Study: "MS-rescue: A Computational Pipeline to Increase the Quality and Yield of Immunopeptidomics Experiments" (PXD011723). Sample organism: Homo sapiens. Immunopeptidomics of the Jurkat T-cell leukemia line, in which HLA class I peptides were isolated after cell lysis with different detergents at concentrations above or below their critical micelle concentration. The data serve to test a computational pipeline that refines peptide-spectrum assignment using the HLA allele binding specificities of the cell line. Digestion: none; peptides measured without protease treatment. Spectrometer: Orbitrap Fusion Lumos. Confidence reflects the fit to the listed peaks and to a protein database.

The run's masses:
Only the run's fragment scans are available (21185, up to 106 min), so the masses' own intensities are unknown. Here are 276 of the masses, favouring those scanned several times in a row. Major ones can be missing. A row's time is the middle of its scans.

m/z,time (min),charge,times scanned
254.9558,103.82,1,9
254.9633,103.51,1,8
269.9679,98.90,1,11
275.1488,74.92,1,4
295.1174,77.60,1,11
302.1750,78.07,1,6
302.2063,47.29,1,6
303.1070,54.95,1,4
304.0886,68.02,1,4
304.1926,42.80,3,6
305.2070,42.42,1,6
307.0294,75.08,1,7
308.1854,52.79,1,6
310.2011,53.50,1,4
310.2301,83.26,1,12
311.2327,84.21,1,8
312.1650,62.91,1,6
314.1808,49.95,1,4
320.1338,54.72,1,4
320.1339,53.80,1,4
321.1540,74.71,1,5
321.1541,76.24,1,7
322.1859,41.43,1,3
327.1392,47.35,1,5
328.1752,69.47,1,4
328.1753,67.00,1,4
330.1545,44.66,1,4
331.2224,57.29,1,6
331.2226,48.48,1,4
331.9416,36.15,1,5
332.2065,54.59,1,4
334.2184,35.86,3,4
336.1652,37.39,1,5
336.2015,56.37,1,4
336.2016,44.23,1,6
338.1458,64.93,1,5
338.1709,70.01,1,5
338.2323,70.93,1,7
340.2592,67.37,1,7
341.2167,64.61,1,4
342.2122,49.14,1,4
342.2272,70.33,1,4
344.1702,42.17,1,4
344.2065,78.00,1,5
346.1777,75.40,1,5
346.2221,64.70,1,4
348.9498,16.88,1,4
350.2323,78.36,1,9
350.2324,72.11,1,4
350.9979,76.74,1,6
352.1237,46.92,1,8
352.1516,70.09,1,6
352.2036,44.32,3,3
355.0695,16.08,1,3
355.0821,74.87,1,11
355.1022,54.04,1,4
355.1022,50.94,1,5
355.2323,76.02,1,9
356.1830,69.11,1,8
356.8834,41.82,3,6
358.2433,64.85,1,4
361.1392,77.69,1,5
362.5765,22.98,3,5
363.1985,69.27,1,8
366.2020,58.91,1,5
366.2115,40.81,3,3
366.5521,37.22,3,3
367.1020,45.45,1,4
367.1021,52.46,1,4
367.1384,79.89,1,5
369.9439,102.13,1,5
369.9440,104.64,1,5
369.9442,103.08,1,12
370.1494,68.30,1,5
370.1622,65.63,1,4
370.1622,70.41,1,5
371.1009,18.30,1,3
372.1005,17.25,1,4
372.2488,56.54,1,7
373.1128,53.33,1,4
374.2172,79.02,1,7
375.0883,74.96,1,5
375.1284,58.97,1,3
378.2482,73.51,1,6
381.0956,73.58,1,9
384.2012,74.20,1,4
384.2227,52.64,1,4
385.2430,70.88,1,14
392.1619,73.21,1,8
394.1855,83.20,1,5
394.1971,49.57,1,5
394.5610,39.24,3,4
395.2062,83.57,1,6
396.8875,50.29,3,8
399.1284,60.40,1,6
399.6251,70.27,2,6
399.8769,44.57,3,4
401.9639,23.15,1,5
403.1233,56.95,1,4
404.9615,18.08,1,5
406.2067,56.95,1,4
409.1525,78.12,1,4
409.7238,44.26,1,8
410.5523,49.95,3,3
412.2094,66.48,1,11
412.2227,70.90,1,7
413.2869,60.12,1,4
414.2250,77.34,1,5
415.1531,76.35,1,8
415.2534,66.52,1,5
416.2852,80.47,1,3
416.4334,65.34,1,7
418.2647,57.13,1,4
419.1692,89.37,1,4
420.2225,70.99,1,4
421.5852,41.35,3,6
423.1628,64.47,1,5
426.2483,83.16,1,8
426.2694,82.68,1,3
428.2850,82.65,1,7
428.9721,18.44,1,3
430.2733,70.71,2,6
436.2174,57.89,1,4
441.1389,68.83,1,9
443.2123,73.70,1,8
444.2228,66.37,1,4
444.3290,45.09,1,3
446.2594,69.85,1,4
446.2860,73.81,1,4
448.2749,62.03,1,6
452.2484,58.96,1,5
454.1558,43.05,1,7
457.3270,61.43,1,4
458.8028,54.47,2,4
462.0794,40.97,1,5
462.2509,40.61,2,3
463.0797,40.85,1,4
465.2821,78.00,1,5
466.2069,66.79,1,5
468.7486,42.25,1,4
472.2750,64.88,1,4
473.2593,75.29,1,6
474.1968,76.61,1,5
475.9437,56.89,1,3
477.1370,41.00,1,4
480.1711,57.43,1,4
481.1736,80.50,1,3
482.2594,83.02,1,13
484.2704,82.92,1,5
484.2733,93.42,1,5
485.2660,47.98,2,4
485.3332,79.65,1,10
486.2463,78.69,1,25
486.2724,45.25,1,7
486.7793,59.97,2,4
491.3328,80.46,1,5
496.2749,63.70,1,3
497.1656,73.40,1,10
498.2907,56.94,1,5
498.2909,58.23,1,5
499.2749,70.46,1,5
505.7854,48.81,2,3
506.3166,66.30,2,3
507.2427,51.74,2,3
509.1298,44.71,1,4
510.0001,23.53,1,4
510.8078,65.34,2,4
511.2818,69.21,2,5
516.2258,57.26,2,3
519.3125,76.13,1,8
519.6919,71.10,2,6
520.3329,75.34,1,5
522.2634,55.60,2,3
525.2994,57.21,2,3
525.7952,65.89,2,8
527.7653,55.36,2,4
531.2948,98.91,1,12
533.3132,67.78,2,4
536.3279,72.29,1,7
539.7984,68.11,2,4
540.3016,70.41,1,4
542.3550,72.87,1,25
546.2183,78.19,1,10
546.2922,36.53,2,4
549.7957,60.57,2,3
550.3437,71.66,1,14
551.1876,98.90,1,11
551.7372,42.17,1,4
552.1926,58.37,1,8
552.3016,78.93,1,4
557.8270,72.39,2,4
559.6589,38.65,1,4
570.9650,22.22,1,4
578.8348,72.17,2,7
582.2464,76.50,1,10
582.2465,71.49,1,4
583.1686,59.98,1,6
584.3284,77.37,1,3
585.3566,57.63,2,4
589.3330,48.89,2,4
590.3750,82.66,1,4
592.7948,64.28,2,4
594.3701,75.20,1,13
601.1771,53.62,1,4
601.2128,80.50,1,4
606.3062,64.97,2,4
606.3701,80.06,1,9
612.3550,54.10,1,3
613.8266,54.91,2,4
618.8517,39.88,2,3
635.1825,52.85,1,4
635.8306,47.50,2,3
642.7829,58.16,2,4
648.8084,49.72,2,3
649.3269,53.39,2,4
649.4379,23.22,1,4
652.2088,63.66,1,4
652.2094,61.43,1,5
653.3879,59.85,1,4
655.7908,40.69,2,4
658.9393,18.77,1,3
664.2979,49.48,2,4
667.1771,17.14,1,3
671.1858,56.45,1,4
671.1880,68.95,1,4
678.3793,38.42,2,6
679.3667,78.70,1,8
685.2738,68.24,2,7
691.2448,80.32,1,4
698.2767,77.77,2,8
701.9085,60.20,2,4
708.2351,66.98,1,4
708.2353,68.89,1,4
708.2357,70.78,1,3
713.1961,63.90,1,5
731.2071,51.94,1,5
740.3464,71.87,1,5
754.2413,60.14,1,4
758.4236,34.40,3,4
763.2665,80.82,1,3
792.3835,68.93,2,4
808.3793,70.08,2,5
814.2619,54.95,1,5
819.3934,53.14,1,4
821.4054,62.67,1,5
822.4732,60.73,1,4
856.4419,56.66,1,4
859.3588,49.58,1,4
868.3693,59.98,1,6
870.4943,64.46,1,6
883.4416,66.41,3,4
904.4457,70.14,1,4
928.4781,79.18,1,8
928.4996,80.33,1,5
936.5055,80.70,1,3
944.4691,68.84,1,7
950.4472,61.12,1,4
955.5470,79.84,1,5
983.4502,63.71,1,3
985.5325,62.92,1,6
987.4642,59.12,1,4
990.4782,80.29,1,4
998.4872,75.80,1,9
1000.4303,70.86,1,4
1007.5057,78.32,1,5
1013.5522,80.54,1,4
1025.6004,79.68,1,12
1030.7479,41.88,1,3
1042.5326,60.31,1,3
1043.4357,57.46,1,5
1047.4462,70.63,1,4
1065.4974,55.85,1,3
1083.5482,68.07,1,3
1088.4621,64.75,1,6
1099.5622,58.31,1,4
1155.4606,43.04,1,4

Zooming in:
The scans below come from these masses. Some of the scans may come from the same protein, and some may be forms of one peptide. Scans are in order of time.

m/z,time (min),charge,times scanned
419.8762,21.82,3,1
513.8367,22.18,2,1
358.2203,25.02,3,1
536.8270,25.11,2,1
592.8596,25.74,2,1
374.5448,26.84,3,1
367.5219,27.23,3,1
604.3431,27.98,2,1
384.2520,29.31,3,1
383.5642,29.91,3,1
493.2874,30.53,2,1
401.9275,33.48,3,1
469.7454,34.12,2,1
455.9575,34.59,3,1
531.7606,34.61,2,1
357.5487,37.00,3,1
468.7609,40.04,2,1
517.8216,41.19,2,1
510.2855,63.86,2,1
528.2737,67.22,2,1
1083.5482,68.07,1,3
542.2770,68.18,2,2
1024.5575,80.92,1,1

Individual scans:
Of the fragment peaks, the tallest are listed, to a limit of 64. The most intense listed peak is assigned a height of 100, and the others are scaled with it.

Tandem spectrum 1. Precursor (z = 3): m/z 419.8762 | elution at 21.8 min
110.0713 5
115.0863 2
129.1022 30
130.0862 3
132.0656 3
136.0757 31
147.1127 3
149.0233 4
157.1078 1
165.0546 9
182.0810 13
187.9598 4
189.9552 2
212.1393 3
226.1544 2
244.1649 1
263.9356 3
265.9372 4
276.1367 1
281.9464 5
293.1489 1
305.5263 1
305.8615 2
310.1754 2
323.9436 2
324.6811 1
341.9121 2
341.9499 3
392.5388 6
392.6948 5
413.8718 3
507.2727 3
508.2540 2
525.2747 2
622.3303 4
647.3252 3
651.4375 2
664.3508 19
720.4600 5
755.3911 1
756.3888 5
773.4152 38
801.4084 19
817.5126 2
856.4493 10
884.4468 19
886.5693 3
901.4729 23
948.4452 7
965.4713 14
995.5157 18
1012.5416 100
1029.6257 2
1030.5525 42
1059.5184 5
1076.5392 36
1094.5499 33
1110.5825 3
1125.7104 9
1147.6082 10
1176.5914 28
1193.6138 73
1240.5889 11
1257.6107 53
ID: RTYSRHM[Oxidation]KY (confident, 99%)
Protein: E3 ubiquitin-protein ligase TRIM34 (TRIM34, Q9BYJ4)
Marked peaks:
182.0810  y1
310.1754  y2
508.2540  b4
664.3508  b5
801.4084  b6
948.4452  b7
1076.5392  b8
293.1489  y2-NH3
647.3252  b5-NH3
392.6948  b6-NH3^2
884.4468  b7-CH4SO
1012.5416  b8-CH4SO
1059.5184  b8-NH3
773.4152  a6
413.8718  p-H2O^3
1257.6107  p
110.0713  immonium H
136.0757  immonium Y

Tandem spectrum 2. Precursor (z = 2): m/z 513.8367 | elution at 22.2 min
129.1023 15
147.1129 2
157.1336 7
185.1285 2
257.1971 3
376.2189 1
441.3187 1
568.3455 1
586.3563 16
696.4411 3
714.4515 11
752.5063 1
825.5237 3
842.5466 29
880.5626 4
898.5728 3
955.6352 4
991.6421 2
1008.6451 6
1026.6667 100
ID: AIKKPLTQK (confident, 99%)
Protein: SWI/SNF-related matrix-associated actin-dependent regulator of chromatin subfamily D member 2 (SMARCD2, Q92925)
Marked peaks:
147.1129  y1
376.2189  y3
586.3563  y5
714.4515  y6
842.5466  y7
955.6352  y8
185.1285  b2
441.3187  b4
752.5063  b7
880.5626  b8
129.1023  y1-H2O
568.3455  y5-H2O
696.4411  y6-H2O
825.5237  y7-NH3
157.1336  a2
1026.6667  p
257.1971  int. KK

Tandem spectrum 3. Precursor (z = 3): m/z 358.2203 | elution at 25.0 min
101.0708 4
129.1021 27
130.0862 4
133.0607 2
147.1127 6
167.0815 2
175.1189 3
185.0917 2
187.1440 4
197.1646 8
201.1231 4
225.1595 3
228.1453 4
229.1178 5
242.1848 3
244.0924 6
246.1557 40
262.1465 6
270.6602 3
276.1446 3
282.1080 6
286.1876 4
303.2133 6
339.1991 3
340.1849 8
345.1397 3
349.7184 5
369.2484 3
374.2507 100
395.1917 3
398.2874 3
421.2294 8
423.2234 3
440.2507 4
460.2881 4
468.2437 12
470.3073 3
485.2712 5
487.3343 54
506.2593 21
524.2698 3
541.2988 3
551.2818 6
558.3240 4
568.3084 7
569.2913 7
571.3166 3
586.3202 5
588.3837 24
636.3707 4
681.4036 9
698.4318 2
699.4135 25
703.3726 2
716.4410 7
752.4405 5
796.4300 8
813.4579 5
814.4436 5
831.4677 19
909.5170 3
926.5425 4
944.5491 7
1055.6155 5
ID: KLDQTIARK (confident, 99%)
Protein: SWI/SNF-related matrix-associated actin-dependent regulator of chromatin subfamily D member 2 (SMARCD2, Q92925)
Marked peaks:
147.1127  y1
303.2133  y2
374.2507  y3
487.3343  y4
588.3837  y5
716.4410  y6
831.4677  y7
944.5491  y8
242.1848  b2
485.2712  b4
586.3202  b5
926.5425  b8
129.1021  y1-H2O
130.0862  y1-NH3
286.1876  y2-NH3
470.3073  y4-NH3
698.4318  y6-H2O
349.7184  y6-H2O^2
813.4579  y7-H2O
814.4436  y7-NH3
225.1595  b2-NH3
339.1991  b3-H2O
340.1849  b3-NH3
468.2437  b4-NH3
568.3084  b5-H2O
569.2913  b5-NH3
909.5170  b8-NH3
558.3240  a5
201.1231  int. LD-CO
228.1453  int. AR
229.1178  int. LD
244.0924  int. DQ
345.1397  int. DQT
101.0708  immonium Q

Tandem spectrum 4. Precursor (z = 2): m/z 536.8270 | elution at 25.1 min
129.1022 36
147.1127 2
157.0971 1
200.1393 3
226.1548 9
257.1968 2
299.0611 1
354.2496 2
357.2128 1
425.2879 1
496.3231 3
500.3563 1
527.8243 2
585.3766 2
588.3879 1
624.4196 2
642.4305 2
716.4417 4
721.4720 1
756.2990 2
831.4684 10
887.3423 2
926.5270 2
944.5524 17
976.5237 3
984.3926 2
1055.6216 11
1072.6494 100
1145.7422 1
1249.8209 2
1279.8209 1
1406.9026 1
Same neutral mass as scan 3, at another charge and at about the same time. Shared peaks include scan 3's y1, y5, y6, y7 and y8.
ID: KLDQTIARK (confident, 98%)
Protein: SWI/SNF-related matrix-associated actin-dependent regulator of chromatin subfamily D member 2 (SMARCD2, Q92925)
Marked peaks:
147.1127  y1
588.3879  y5
716.4417  y6
831.4684  y7
944.5524  y8
357.2128  b3
129.1022  y1-H2O
527.8243  p-H2O^2
1072.6494  p

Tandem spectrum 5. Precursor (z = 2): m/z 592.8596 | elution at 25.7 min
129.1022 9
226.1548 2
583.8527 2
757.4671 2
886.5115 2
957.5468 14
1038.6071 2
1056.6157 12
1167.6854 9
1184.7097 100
ID: KVAENVIRQK (confident, 99%)
Protein: RNA-binding protein 43 (RBM43, Q6ZSC3)
Marked peaks:
757.4671  y6
886.5115  y7
957.5468  y8
1056.6157  y9
1038.6071  b9
129.1022  y1-H2O
583.8527  p-H2O^2
1184.7097  p

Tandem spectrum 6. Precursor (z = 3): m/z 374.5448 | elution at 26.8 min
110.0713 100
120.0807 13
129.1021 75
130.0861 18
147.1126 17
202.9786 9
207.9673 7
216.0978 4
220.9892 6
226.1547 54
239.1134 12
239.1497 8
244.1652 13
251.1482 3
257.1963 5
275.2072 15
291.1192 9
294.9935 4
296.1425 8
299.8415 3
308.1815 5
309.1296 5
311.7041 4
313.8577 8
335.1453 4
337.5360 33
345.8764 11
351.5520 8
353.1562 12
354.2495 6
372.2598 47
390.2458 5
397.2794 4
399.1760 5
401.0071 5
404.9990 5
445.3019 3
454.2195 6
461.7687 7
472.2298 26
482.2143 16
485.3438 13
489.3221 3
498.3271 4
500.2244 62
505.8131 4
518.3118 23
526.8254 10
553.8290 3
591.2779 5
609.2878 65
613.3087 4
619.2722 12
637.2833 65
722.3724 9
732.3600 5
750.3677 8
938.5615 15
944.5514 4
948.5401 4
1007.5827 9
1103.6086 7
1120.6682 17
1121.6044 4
ID: HTNFHIPKK (confident, 99%)
Protein: Tyrosine-protein kinase BAZ1B (BAZ1B, Q9UIG0)
Marked peaks:
147.1126  y1
275.2072  y2
372.2598  y3
485.3438  y4
311.7041  y5^2
239.1134  b2
353.1562  b3
500.2244  b4
637.2833  b5
750.3677  b6
129.1021  y1-H2O
130.0861  y1-NH3
257.1963  y2-H2O
354.2495  y3-H2O
335.1453  b3-H2O
482.2143  b4-H2O
619.2722  b5-H2O
732.3600  b6-H2O
472.2298  a4
609.2878  a5
722.3724  a6
216.0978  int. TN
226.1547  int. PK
251.1482  int. HI
399.1760  int. NFH
110.0713  immonium H
120.0807  immonium F

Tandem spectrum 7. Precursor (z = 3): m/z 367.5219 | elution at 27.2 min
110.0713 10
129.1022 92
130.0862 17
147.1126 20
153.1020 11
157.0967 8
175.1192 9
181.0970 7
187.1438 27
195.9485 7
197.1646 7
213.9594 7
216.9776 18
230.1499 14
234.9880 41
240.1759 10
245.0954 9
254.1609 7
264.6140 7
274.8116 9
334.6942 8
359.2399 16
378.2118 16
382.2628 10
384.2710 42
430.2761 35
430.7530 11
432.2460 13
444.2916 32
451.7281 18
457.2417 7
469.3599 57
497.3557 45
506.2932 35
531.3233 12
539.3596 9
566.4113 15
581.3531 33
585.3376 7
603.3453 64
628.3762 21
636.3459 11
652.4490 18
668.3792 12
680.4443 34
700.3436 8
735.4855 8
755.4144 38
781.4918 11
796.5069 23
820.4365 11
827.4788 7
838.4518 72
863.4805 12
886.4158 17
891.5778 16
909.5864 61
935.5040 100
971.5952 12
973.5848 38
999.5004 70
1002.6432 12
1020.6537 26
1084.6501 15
ID: TPM[Oxidation]SSHGRVL (confident, 99%)
Protein: E3 ubiquitin-protein ligase AMFR (AMFR, Q9UKV5)
Marked peaks:
444.2916  y4
581.3531  y5
668.3792  y6
334.6942  y6^2
755.4144  y7
378.2118  y7^2
451.7281  y8^2
999.5004  y9
838.4518  y8-CH4SO
935.5040  y9-CH4SO
181.0970  b2-H2O
110.0713  immonium H
Looks chimeric with: RVKLPSGSKK, charge 3, m/z 367.24; its peaks: y1 147.1126, b3 384.2710, b4 497.3557, y5 506.2932, y6 603.3453

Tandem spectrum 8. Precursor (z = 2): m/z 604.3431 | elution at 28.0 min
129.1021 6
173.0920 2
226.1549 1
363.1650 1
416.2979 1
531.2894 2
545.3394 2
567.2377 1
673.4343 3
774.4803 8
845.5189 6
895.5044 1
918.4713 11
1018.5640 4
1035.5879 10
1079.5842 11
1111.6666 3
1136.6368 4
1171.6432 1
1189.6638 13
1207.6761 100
ID: unknown

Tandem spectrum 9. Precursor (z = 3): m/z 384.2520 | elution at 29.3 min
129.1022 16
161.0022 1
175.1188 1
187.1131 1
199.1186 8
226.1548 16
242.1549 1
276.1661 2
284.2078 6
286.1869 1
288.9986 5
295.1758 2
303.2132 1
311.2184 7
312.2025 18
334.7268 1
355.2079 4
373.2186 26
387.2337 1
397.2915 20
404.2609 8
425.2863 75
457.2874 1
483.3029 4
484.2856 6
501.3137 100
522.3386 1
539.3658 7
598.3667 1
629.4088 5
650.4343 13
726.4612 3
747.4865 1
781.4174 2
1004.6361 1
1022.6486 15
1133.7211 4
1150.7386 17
ID: not identified

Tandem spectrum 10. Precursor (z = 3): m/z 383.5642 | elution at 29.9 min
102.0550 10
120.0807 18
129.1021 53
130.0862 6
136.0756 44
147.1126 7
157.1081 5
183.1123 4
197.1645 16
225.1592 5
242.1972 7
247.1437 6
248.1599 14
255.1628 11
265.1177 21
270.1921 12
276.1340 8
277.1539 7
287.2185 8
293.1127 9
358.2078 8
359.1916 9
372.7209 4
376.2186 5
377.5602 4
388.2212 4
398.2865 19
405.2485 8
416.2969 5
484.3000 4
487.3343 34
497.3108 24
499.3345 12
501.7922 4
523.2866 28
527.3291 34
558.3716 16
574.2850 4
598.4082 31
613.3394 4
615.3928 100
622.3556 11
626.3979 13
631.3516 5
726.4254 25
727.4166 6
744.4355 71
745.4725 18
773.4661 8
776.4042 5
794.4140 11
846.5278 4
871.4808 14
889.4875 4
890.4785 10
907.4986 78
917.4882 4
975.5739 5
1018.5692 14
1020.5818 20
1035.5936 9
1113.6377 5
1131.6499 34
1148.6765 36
ID: KIYEGAARKL (confident, 99%)
Protein: COMM domain-containing protein 2 (COMMD2, Q86X83)
Marked peaks:
416.2969  y3
487.3343  y4
558.3716  y5
615.3928  y6
744.4355  y7
372.7209  y7^2
907.4986  y8
1020.5818  y9
405.2485  b3
889.4875  b8
726.4254  y7-H2O
890.4785  y8-NH3
501.7922  y9-H2O^2
225.1592  b2-NH3
388.2212  b3-NH3
574.2850  b5-NH3
871.4808  b8-H2O
377.5602  p-H2O^3
1148.6765  p
265.1177  int. YE-CO
277.1539  int. IY
293.1127  int. YE
102.0550  immonium E
136.0756  immonium Y
Looks chimeric with: RLKEVFQTK, charge 3, m/z 383.56; its peaks: y1 147.1126, y2 248.1599, b2 270.1921, y3 376.2186, b3 398.2865, y4 523.2866, b4 527.3291, y5 622.3556, b5 626.3979, b6 773.4661

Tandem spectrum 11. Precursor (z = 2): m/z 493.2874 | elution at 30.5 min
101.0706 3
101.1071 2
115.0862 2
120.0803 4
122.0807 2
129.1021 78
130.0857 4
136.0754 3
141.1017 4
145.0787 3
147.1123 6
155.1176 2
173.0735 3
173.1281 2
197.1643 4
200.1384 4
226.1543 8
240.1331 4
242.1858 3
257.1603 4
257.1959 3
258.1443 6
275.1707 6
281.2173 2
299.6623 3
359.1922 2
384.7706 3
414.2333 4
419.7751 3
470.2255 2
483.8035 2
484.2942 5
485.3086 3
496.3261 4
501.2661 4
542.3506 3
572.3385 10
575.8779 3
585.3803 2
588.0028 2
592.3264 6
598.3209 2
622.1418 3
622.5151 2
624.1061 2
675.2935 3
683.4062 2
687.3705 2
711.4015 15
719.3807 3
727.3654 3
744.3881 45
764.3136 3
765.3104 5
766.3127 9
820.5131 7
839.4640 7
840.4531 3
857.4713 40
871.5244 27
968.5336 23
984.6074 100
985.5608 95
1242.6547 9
ID: KLGDSPIQK (confident, 99%)
Protein: Baculoviral IAP repeat-containing protein 2 (BIRC2, Q13490)
Marked peaks:
147.1123  y1
275.1707  y2
485.3086  y4
572.3385  y5
687.3705  y6
744.3881  y7
857.4713  y8
242.1858  b2
414.2333  b4
501.2661  b5
598.3209  b6
299.6623  b6^2
711.4015  b7
839.4640  b8
129.1021  y1-H2O
130.0857  y1-NH3
257.1603  y2-H2O
258.1443  y2-NH3
727.3654  y7-NH3
101.1071  a1
683.4062  a7
985.5608  p
101.0706  immonium Q

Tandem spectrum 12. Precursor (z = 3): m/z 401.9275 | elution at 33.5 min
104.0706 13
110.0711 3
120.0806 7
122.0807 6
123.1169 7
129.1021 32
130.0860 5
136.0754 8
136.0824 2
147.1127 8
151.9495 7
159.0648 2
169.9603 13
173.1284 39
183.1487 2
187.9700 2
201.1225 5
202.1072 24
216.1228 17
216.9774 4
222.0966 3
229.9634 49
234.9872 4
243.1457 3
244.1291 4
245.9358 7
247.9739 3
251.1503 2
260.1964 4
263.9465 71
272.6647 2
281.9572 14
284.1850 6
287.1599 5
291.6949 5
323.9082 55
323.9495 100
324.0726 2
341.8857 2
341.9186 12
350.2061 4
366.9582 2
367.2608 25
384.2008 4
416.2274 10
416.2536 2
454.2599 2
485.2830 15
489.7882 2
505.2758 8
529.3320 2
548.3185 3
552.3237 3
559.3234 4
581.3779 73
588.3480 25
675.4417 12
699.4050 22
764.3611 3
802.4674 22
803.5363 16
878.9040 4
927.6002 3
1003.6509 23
ID: TVSIKSSKLLK (probable, 90%)
Protein: GPI inositol-deacylase (PGAP1, Q75T13)
Marked peaks:
147.1127  y1
260.1964  y2
675.4417  y6
803.5363  y7
1003.6509  y9
201.1225  b2
529.3320  b5
416.2536  b8^2
129.1021  y1-H2O
130.0860  y1-NH3
173.1284  a2

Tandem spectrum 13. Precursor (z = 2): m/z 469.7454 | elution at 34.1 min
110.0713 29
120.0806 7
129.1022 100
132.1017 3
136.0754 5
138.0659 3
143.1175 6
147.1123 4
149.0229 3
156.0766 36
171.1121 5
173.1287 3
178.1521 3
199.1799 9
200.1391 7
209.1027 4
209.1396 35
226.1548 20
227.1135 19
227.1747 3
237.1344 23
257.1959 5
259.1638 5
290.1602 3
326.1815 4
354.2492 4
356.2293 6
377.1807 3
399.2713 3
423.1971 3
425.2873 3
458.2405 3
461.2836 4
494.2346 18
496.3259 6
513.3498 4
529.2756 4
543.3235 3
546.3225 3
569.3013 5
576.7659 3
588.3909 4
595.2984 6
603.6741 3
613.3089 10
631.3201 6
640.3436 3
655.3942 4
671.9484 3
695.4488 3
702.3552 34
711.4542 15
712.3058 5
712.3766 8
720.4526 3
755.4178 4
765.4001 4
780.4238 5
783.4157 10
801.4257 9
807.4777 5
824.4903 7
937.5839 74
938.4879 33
ID: HVAGFTVAH (confident, 99%)
Protein: Oxaloacetate tautomerase FAHD2B, mitochondrial (FAHD2B, Q6P2I3) (or a close relative)
Marked peaks:
156.0766  y1
227.1135  y2
326.1815  y3
631.3201  y6
702.3552  y7
801.4257  y8
237.1344  b2
613.3089  b6
712.3766  b7
783.4157  b8
138.0659  y1-H2O
209.1027  y2-H2O
290.1602  b3-H2O
595.2984  b6-H2O
765.4001  b8-H2O
209.1396  a2
755.4178  a8
938.4879  p
377.1807  int. AGFT
110.0713  immonium H
120.0806  immonium F

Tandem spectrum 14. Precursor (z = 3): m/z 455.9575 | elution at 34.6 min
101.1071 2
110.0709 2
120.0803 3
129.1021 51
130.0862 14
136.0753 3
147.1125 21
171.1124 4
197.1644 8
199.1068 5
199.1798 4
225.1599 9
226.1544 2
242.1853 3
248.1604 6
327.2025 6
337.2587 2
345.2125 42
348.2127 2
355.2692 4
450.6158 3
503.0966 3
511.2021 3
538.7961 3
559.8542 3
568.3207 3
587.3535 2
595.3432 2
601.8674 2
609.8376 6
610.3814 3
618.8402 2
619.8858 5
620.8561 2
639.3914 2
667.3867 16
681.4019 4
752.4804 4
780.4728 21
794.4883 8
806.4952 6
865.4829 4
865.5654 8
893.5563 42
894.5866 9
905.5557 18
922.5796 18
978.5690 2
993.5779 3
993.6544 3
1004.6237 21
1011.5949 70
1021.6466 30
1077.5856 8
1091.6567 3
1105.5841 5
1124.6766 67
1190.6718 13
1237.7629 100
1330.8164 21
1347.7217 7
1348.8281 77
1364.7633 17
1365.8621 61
ID: KLIPRNTVVPTK (confident, 99%)
Protein: Endoplasmic reticulum chaperone BiP (HSPA5, P11021)
Marked peaks:
147.1125  y1
248.1604  y2
345.2125  y3
1011.5949  y9
1124.6766  y10
1237.7629  y11
242.1853  b2
355.2692  b3
922.5796  b8
1021.6466  b9
559.8542  b10^2
610.3814  b11^2
129.1021  y1-H2O
130.0862  y1-NH3
327.2025  y3-H2O
993.5779  y9-H2O
225.1599  b2-NH3
337.2587  b3-H2O
806.4952  b7-NH3
905.5557  b8-NH3
1004.6237  b9-NH3
601.8674  b11-NH3^2
101.1071  a1
894.5866  a8
993.6544  a9
1365.8621  p
171.1124  int. PT-CO
199.1068  int. PT
568.3207  int. PRNTV
667.3867  int. PRNTVV

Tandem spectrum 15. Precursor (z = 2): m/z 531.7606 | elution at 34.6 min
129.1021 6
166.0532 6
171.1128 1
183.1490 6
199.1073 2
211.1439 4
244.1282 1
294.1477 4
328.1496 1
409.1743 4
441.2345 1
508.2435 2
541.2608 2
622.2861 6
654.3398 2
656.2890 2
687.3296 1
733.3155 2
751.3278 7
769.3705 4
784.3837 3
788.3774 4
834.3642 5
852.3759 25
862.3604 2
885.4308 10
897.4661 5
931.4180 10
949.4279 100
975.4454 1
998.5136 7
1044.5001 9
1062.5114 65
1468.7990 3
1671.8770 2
ID: LPTENVDKM[Oxidation] (confident, 99%)
Protein: TRPM8 channel-associated factor 1 (TCAF1, Q9Y4C2)
Marked peaks:
166.0532  y1
294.1477  y2
409.1743  y3
508.2435  y4
622.2861  y5
751.3278  y6
852.3759  y7
949.4279  y8
211.1439  b2
441.2345  b4
654.3398  b6
769.3705  b7
897.4661  b8
687.3296  y6-CH4SO
733.3155  y6-H2O
788.3774  y7-CH4SO
834.3642  y7-H2O
885.4308  y8-CH4SO
931.4180  y8-H2O
183.1490  a2
1062.5114  p
171.1128  int. PT-CO
199.1073  int. PT
244.1282  int. DK
328.1496  int. PTE
541.2608  int. PTENV
656.2890  int. PTENVD

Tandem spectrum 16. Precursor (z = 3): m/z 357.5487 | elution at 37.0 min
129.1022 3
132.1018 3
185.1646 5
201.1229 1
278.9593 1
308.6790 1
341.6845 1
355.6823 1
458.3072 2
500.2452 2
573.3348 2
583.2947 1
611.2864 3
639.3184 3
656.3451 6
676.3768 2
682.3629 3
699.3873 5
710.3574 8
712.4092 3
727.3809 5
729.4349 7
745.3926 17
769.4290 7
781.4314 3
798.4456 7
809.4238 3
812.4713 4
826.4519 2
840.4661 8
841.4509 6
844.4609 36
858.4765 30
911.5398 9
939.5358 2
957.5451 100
ID: LVERDRAVL (confident, 99%)
Protein: Retinal dehydrogenase 2 (ALDH1A2, O94788)
Marked peaks:
132.1018  y1
458.3072  y4
573.3348  y5
729.4349  y6
858.4765  y7
957.5451  y8
769.4290  b6
840.4661  b7
939.5358  b8
712.4092  y6-NH3
841.4509  y7-NH3
185.1646  a2
812.4713  a7
911.5398  a8
500.2452  int. VERD

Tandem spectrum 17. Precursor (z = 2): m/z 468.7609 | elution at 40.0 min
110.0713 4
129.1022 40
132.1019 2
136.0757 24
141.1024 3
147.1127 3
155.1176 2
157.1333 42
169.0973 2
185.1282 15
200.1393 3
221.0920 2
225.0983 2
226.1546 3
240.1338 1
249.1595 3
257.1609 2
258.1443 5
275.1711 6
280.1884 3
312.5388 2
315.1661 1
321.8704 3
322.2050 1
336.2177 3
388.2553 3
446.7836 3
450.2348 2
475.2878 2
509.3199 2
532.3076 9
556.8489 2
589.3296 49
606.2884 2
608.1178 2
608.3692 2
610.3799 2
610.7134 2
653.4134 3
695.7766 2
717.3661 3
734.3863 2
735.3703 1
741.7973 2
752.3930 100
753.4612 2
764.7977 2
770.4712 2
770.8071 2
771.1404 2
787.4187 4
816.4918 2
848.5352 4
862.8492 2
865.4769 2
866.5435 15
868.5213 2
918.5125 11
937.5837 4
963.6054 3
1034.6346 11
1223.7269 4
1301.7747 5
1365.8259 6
ID: ALYGGSLQK (confident, 99%)
Protein: GPI inositol-deacylase (PGAP1, Q75T13)
Marked peaks:
147.1127  y1
275.1711  y2
388.2553  y3
475.2878  y4
532.3076  y5
589.3296  y6
752.3930  y7
865.4769  y8
185.1282  b2
129.1022  y1-H2O
257.1609  y2-H2O
258.1443  y2-NH3
734.3863  y7-H2O
735.3703  y7-NH3
157.1333  a2
221.0920  int. YG
315.1661  int. GGSL
136.0757  immonium Y

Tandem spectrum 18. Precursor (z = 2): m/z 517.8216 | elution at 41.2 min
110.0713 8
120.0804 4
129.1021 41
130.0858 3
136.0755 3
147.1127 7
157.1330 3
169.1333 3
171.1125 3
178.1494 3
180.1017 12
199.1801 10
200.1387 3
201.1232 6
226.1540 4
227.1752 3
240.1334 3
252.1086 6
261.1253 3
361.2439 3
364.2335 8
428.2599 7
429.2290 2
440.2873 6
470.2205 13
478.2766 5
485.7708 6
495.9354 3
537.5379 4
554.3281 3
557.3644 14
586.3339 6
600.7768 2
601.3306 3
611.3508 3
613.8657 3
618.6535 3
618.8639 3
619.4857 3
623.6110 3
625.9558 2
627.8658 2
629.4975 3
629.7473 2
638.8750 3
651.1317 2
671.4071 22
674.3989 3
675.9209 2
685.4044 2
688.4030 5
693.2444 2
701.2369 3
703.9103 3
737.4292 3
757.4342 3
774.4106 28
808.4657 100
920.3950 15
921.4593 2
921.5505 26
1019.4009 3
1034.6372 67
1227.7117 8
ID: ILHNPVTLK (confident, 99%)
Protein: Probable ATP-dependent RNA helicase DDX56 (DDX56, Q9NY93)
Marked peaks:
147.1127  y1
361.2439  y3
557.3644  y5
671.4071  y6
808.4657  y7
921.5505  y8
227.1752  b2
364.2335  b3
478.2766  b4
674.3989  b6
129.1021  y1-H2O
130.0858  y1-NH3
757.4342  b7-H2O
199.1801  a2
1034.6372  p
110.0713  immonium H

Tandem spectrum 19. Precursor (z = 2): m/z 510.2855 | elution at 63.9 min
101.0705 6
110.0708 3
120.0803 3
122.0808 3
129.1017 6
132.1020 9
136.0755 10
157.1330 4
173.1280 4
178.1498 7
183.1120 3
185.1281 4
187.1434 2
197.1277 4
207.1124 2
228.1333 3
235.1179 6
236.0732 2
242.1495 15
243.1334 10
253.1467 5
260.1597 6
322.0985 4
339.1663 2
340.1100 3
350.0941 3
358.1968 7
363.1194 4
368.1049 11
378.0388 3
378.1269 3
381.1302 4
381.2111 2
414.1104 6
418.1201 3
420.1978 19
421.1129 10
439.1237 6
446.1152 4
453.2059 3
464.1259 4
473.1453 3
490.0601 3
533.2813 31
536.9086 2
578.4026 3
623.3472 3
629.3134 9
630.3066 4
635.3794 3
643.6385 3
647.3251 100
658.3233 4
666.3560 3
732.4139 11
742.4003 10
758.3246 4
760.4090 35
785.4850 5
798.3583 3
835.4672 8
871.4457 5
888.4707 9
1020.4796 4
ID: HPNALNLQL (confident, 99%)
Protein: Anaphase-promoting complex subunit 1 (ANAPC1, Q9H1A4)
Marked peaks:
132.1020  y1
260.1597  y2
235.1179  b2
420.1978  b4
533.2813  b5
647.3251  b6
760.4090  b7
888.4707  b8
242.1495  y2-H2O
243.1334  y2-NH3
629.3134  b6-H2O
742.4003  b7-H2O
871.4457  b8-NH3
732.4139  a7
157.1330  int. AL-CO
185.1281  int. AL
228.1333  int. LN
623.3472  int. PNALNL
101.0705  immonium Q
110.0708  immonium H

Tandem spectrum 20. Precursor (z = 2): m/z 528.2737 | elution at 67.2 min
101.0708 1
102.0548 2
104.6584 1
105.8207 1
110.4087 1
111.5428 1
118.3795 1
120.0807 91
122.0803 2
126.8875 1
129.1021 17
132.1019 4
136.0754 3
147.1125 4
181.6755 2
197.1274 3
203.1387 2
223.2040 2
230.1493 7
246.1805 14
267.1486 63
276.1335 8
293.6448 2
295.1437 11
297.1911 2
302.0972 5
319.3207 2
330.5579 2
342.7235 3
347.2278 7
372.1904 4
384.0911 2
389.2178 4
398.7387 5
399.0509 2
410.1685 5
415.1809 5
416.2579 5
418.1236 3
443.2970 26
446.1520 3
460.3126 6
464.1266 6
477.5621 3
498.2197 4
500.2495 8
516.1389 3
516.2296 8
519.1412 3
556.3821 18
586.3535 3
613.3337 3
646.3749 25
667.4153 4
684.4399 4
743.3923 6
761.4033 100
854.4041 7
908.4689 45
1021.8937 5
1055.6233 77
ID: FFDGELTKV (confident, 99%)
Protein: Glucosamine-6-phosphate deaminase 1 (GNPDA1, P46926)
Marked peaks:
246.1805  y2
347.2278  y3
460.3126  y4
646.3749  y6
761.4033  y7
908.4689  y8
295.1437  b2
410.1685  b3
743.3923  y7-H2O
267.1486  a2
230.1493  int. TK
302.0972  int. DGE
415.1809  int. DGEL
102.0548  immonium E
120.0807  immonium F

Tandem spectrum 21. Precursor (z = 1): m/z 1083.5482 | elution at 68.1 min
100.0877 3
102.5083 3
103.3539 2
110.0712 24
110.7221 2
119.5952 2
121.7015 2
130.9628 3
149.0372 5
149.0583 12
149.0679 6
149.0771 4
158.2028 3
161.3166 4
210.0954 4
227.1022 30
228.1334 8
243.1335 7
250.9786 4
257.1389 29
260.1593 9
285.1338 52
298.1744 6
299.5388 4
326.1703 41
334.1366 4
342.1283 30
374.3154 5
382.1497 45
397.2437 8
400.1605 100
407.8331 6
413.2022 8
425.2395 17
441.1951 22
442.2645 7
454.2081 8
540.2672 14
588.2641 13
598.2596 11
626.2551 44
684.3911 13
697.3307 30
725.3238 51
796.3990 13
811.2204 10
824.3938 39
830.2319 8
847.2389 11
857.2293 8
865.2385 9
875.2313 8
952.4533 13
ID: HFDPEVVQI (confident, 99%)
Protein: MAP3K12-binding inhibitory protein 1 (MBIP, Q9NS73)
Marked peaks:
260.1593  y2
684.3911  y6
285.1338  b2
400.1605  b3
626.2551  b5
725.3238  b6
824.3938  b7
952.4533  b8
257.1389  a2
598.2596  a5
697.3307  a6
796.3990  a7
227.1022  int. PE
228.1334  int. VQ
326.1703  int. PEV
342.1283  int. DPE
425.2395  int. PEVV
441.1951  int. DPEV
110.0712  immonium H

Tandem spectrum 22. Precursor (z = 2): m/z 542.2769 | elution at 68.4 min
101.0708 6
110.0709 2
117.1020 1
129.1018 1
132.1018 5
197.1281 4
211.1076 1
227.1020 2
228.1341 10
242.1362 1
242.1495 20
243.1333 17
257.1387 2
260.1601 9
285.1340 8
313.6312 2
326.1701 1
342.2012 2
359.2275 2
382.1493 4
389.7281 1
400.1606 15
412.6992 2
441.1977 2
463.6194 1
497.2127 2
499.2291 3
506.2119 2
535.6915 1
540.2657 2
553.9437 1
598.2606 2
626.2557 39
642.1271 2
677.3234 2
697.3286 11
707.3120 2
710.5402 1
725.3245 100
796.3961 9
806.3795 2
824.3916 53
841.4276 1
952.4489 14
Same neutral mass as scan 21, in a different charge state and at about the same time. Shared peaks include scan 21's b2, b3, b5, b6, b7, b8 and y2.
ID: HFDPEVVQI (confident, 99%)
Protein: MAP3K12-binding inhibitory protein 1 (MBIP, Q9NS73)
Marked peaks:
132.1018  y1
260.1601  y2
359.2275  y3
285.1340  b2
400.1606  b3
497.2127  b4
626.2557  b5
313.6312  b5^2
725.3245  b6
824.3916  b7
412.6992  b7^2
952.4489  b8
242.1495  y2-H2O
243.1333  y2-NH3
342.2012  y3-NH3
382.1493  b3-H2O
707.3120  b6-H2O
806.3795  b7-H2O
257.1387  a2
598.2606  a5
697.3286  a6
796.3961  a7
227.1020  int. PE
228.1341  int. VQ
326.1701  int. PEV
441.1977  int. DPEV
101.0708  immonium Q
110.0709  immonium H

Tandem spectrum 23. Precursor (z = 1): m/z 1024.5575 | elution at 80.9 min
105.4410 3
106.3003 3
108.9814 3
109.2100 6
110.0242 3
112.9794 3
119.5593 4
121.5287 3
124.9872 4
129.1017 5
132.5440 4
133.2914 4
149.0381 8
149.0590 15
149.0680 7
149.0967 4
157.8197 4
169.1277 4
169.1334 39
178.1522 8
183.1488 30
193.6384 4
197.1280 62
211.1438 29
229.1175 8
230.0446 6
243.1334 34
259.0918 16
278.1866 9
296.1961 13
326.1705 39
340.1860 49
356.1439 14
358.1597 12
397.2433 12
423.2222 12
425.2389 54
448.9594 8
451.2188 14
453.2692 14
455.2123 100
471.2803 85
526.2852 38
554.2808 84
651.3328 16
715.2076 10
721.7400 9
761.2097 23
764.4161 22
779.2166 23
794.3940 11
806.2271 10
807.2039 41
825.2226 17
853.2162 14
ID: VPVEEPLEL (confident, 99%)
Protein: Homeobox protein SIX5 (SIX5, Q8N196)
Marked peaks:
471.2803  y4
197.1280  b2
296.1961  b3
425.2389  b4
554.2808  b5
651.3328  b6
764.4161  b7
243.1334  y2-H2O
453.2692  y4-H2O
169.1334  a2
397.2433  a4
526.2852  a5
326.1705  int. PVE
340.1860  int. EPL
356.1439  int. EEP
358.1597  int. VEE
455.2123  int. PVEE

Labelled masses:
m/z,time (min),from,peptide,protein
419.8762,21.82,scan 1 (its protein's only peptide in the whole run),RTYSRHM[Oxidation]KY,TRIM34 (rests on one peptide)
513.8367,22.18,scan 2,AIKKPLTQK,SMARCD2
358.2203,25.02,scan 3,KLDQTIARK,SMARCD2
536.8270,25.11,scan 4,KLDQTIARK,SMARCD2
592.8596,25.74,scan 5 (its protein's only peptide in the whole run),KVAENVIRQK,RBM43 (rests on one peptide)
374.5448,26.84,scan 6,HTNFHIPKK,BAZ1B
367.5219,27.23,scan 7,TPM[Oxidation]SSHGRVL,AMFR
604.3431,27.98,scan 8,unknown,-
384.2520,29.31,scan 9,unknown,-
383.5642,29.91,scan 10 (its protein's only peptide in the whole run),KIYEGAARKL,COMMD2 (rests on one peptide)
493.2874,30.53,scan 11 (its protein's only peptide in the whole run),KLGDSPIQK,BIRC2 (rests on one peptide)
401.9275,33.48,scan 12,TVSIKSSKLLK,PGAP1
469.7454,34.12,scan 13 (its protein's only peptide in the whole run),HVAGFTVAH,FAHD2B (or a close relative) (rests on one peptide)
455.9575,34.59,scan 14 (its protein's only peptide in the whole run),KLIPRNTVVPTK,HSPA5 (rests on one peptide)
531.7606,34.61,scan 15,LPTENVDKM[Oxidation],TCAF1
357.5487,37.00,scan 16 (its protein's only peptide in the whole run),LVERDRAVL,ALDH1A2 (rests on one peptide)
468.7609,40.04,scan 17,ALYGGSLQK,PGAP1
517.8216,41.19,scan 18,ILHNPVTLK,DDX56
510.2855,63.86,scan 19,HPNALNLQL,ANAPC1
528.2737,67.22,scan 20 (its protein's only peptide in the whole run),FFDGELTKV,GNPDA1 (rests on one peptide)
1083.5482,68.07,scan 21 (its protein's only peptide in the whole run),HFDPEVVQI,MBIP (rests on one peptide)
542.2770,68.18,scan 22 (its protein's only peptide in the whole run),HFDPEVVQI,MBIP (rests on one peptide)
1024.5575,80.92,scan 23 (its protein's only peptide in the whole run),VPVEEPLEL,SIX5 (rests on one peptide)

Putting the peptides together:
- Scans 2, 3 and 4: 2 peptides of SWI/SNF-related matrix-associated actin-dependent regulator of chromatin subfamily D member 2 (SMARCD2, Q92925). These scans cover residues 168-176 and 183-191 of its 531 residues.
- Scans 12 and 17: 2 peptides of GPI inositol-deacylase (PGAP1, Q75T13). These scans cover residues 134-142 and 871-881 of its 922 residues.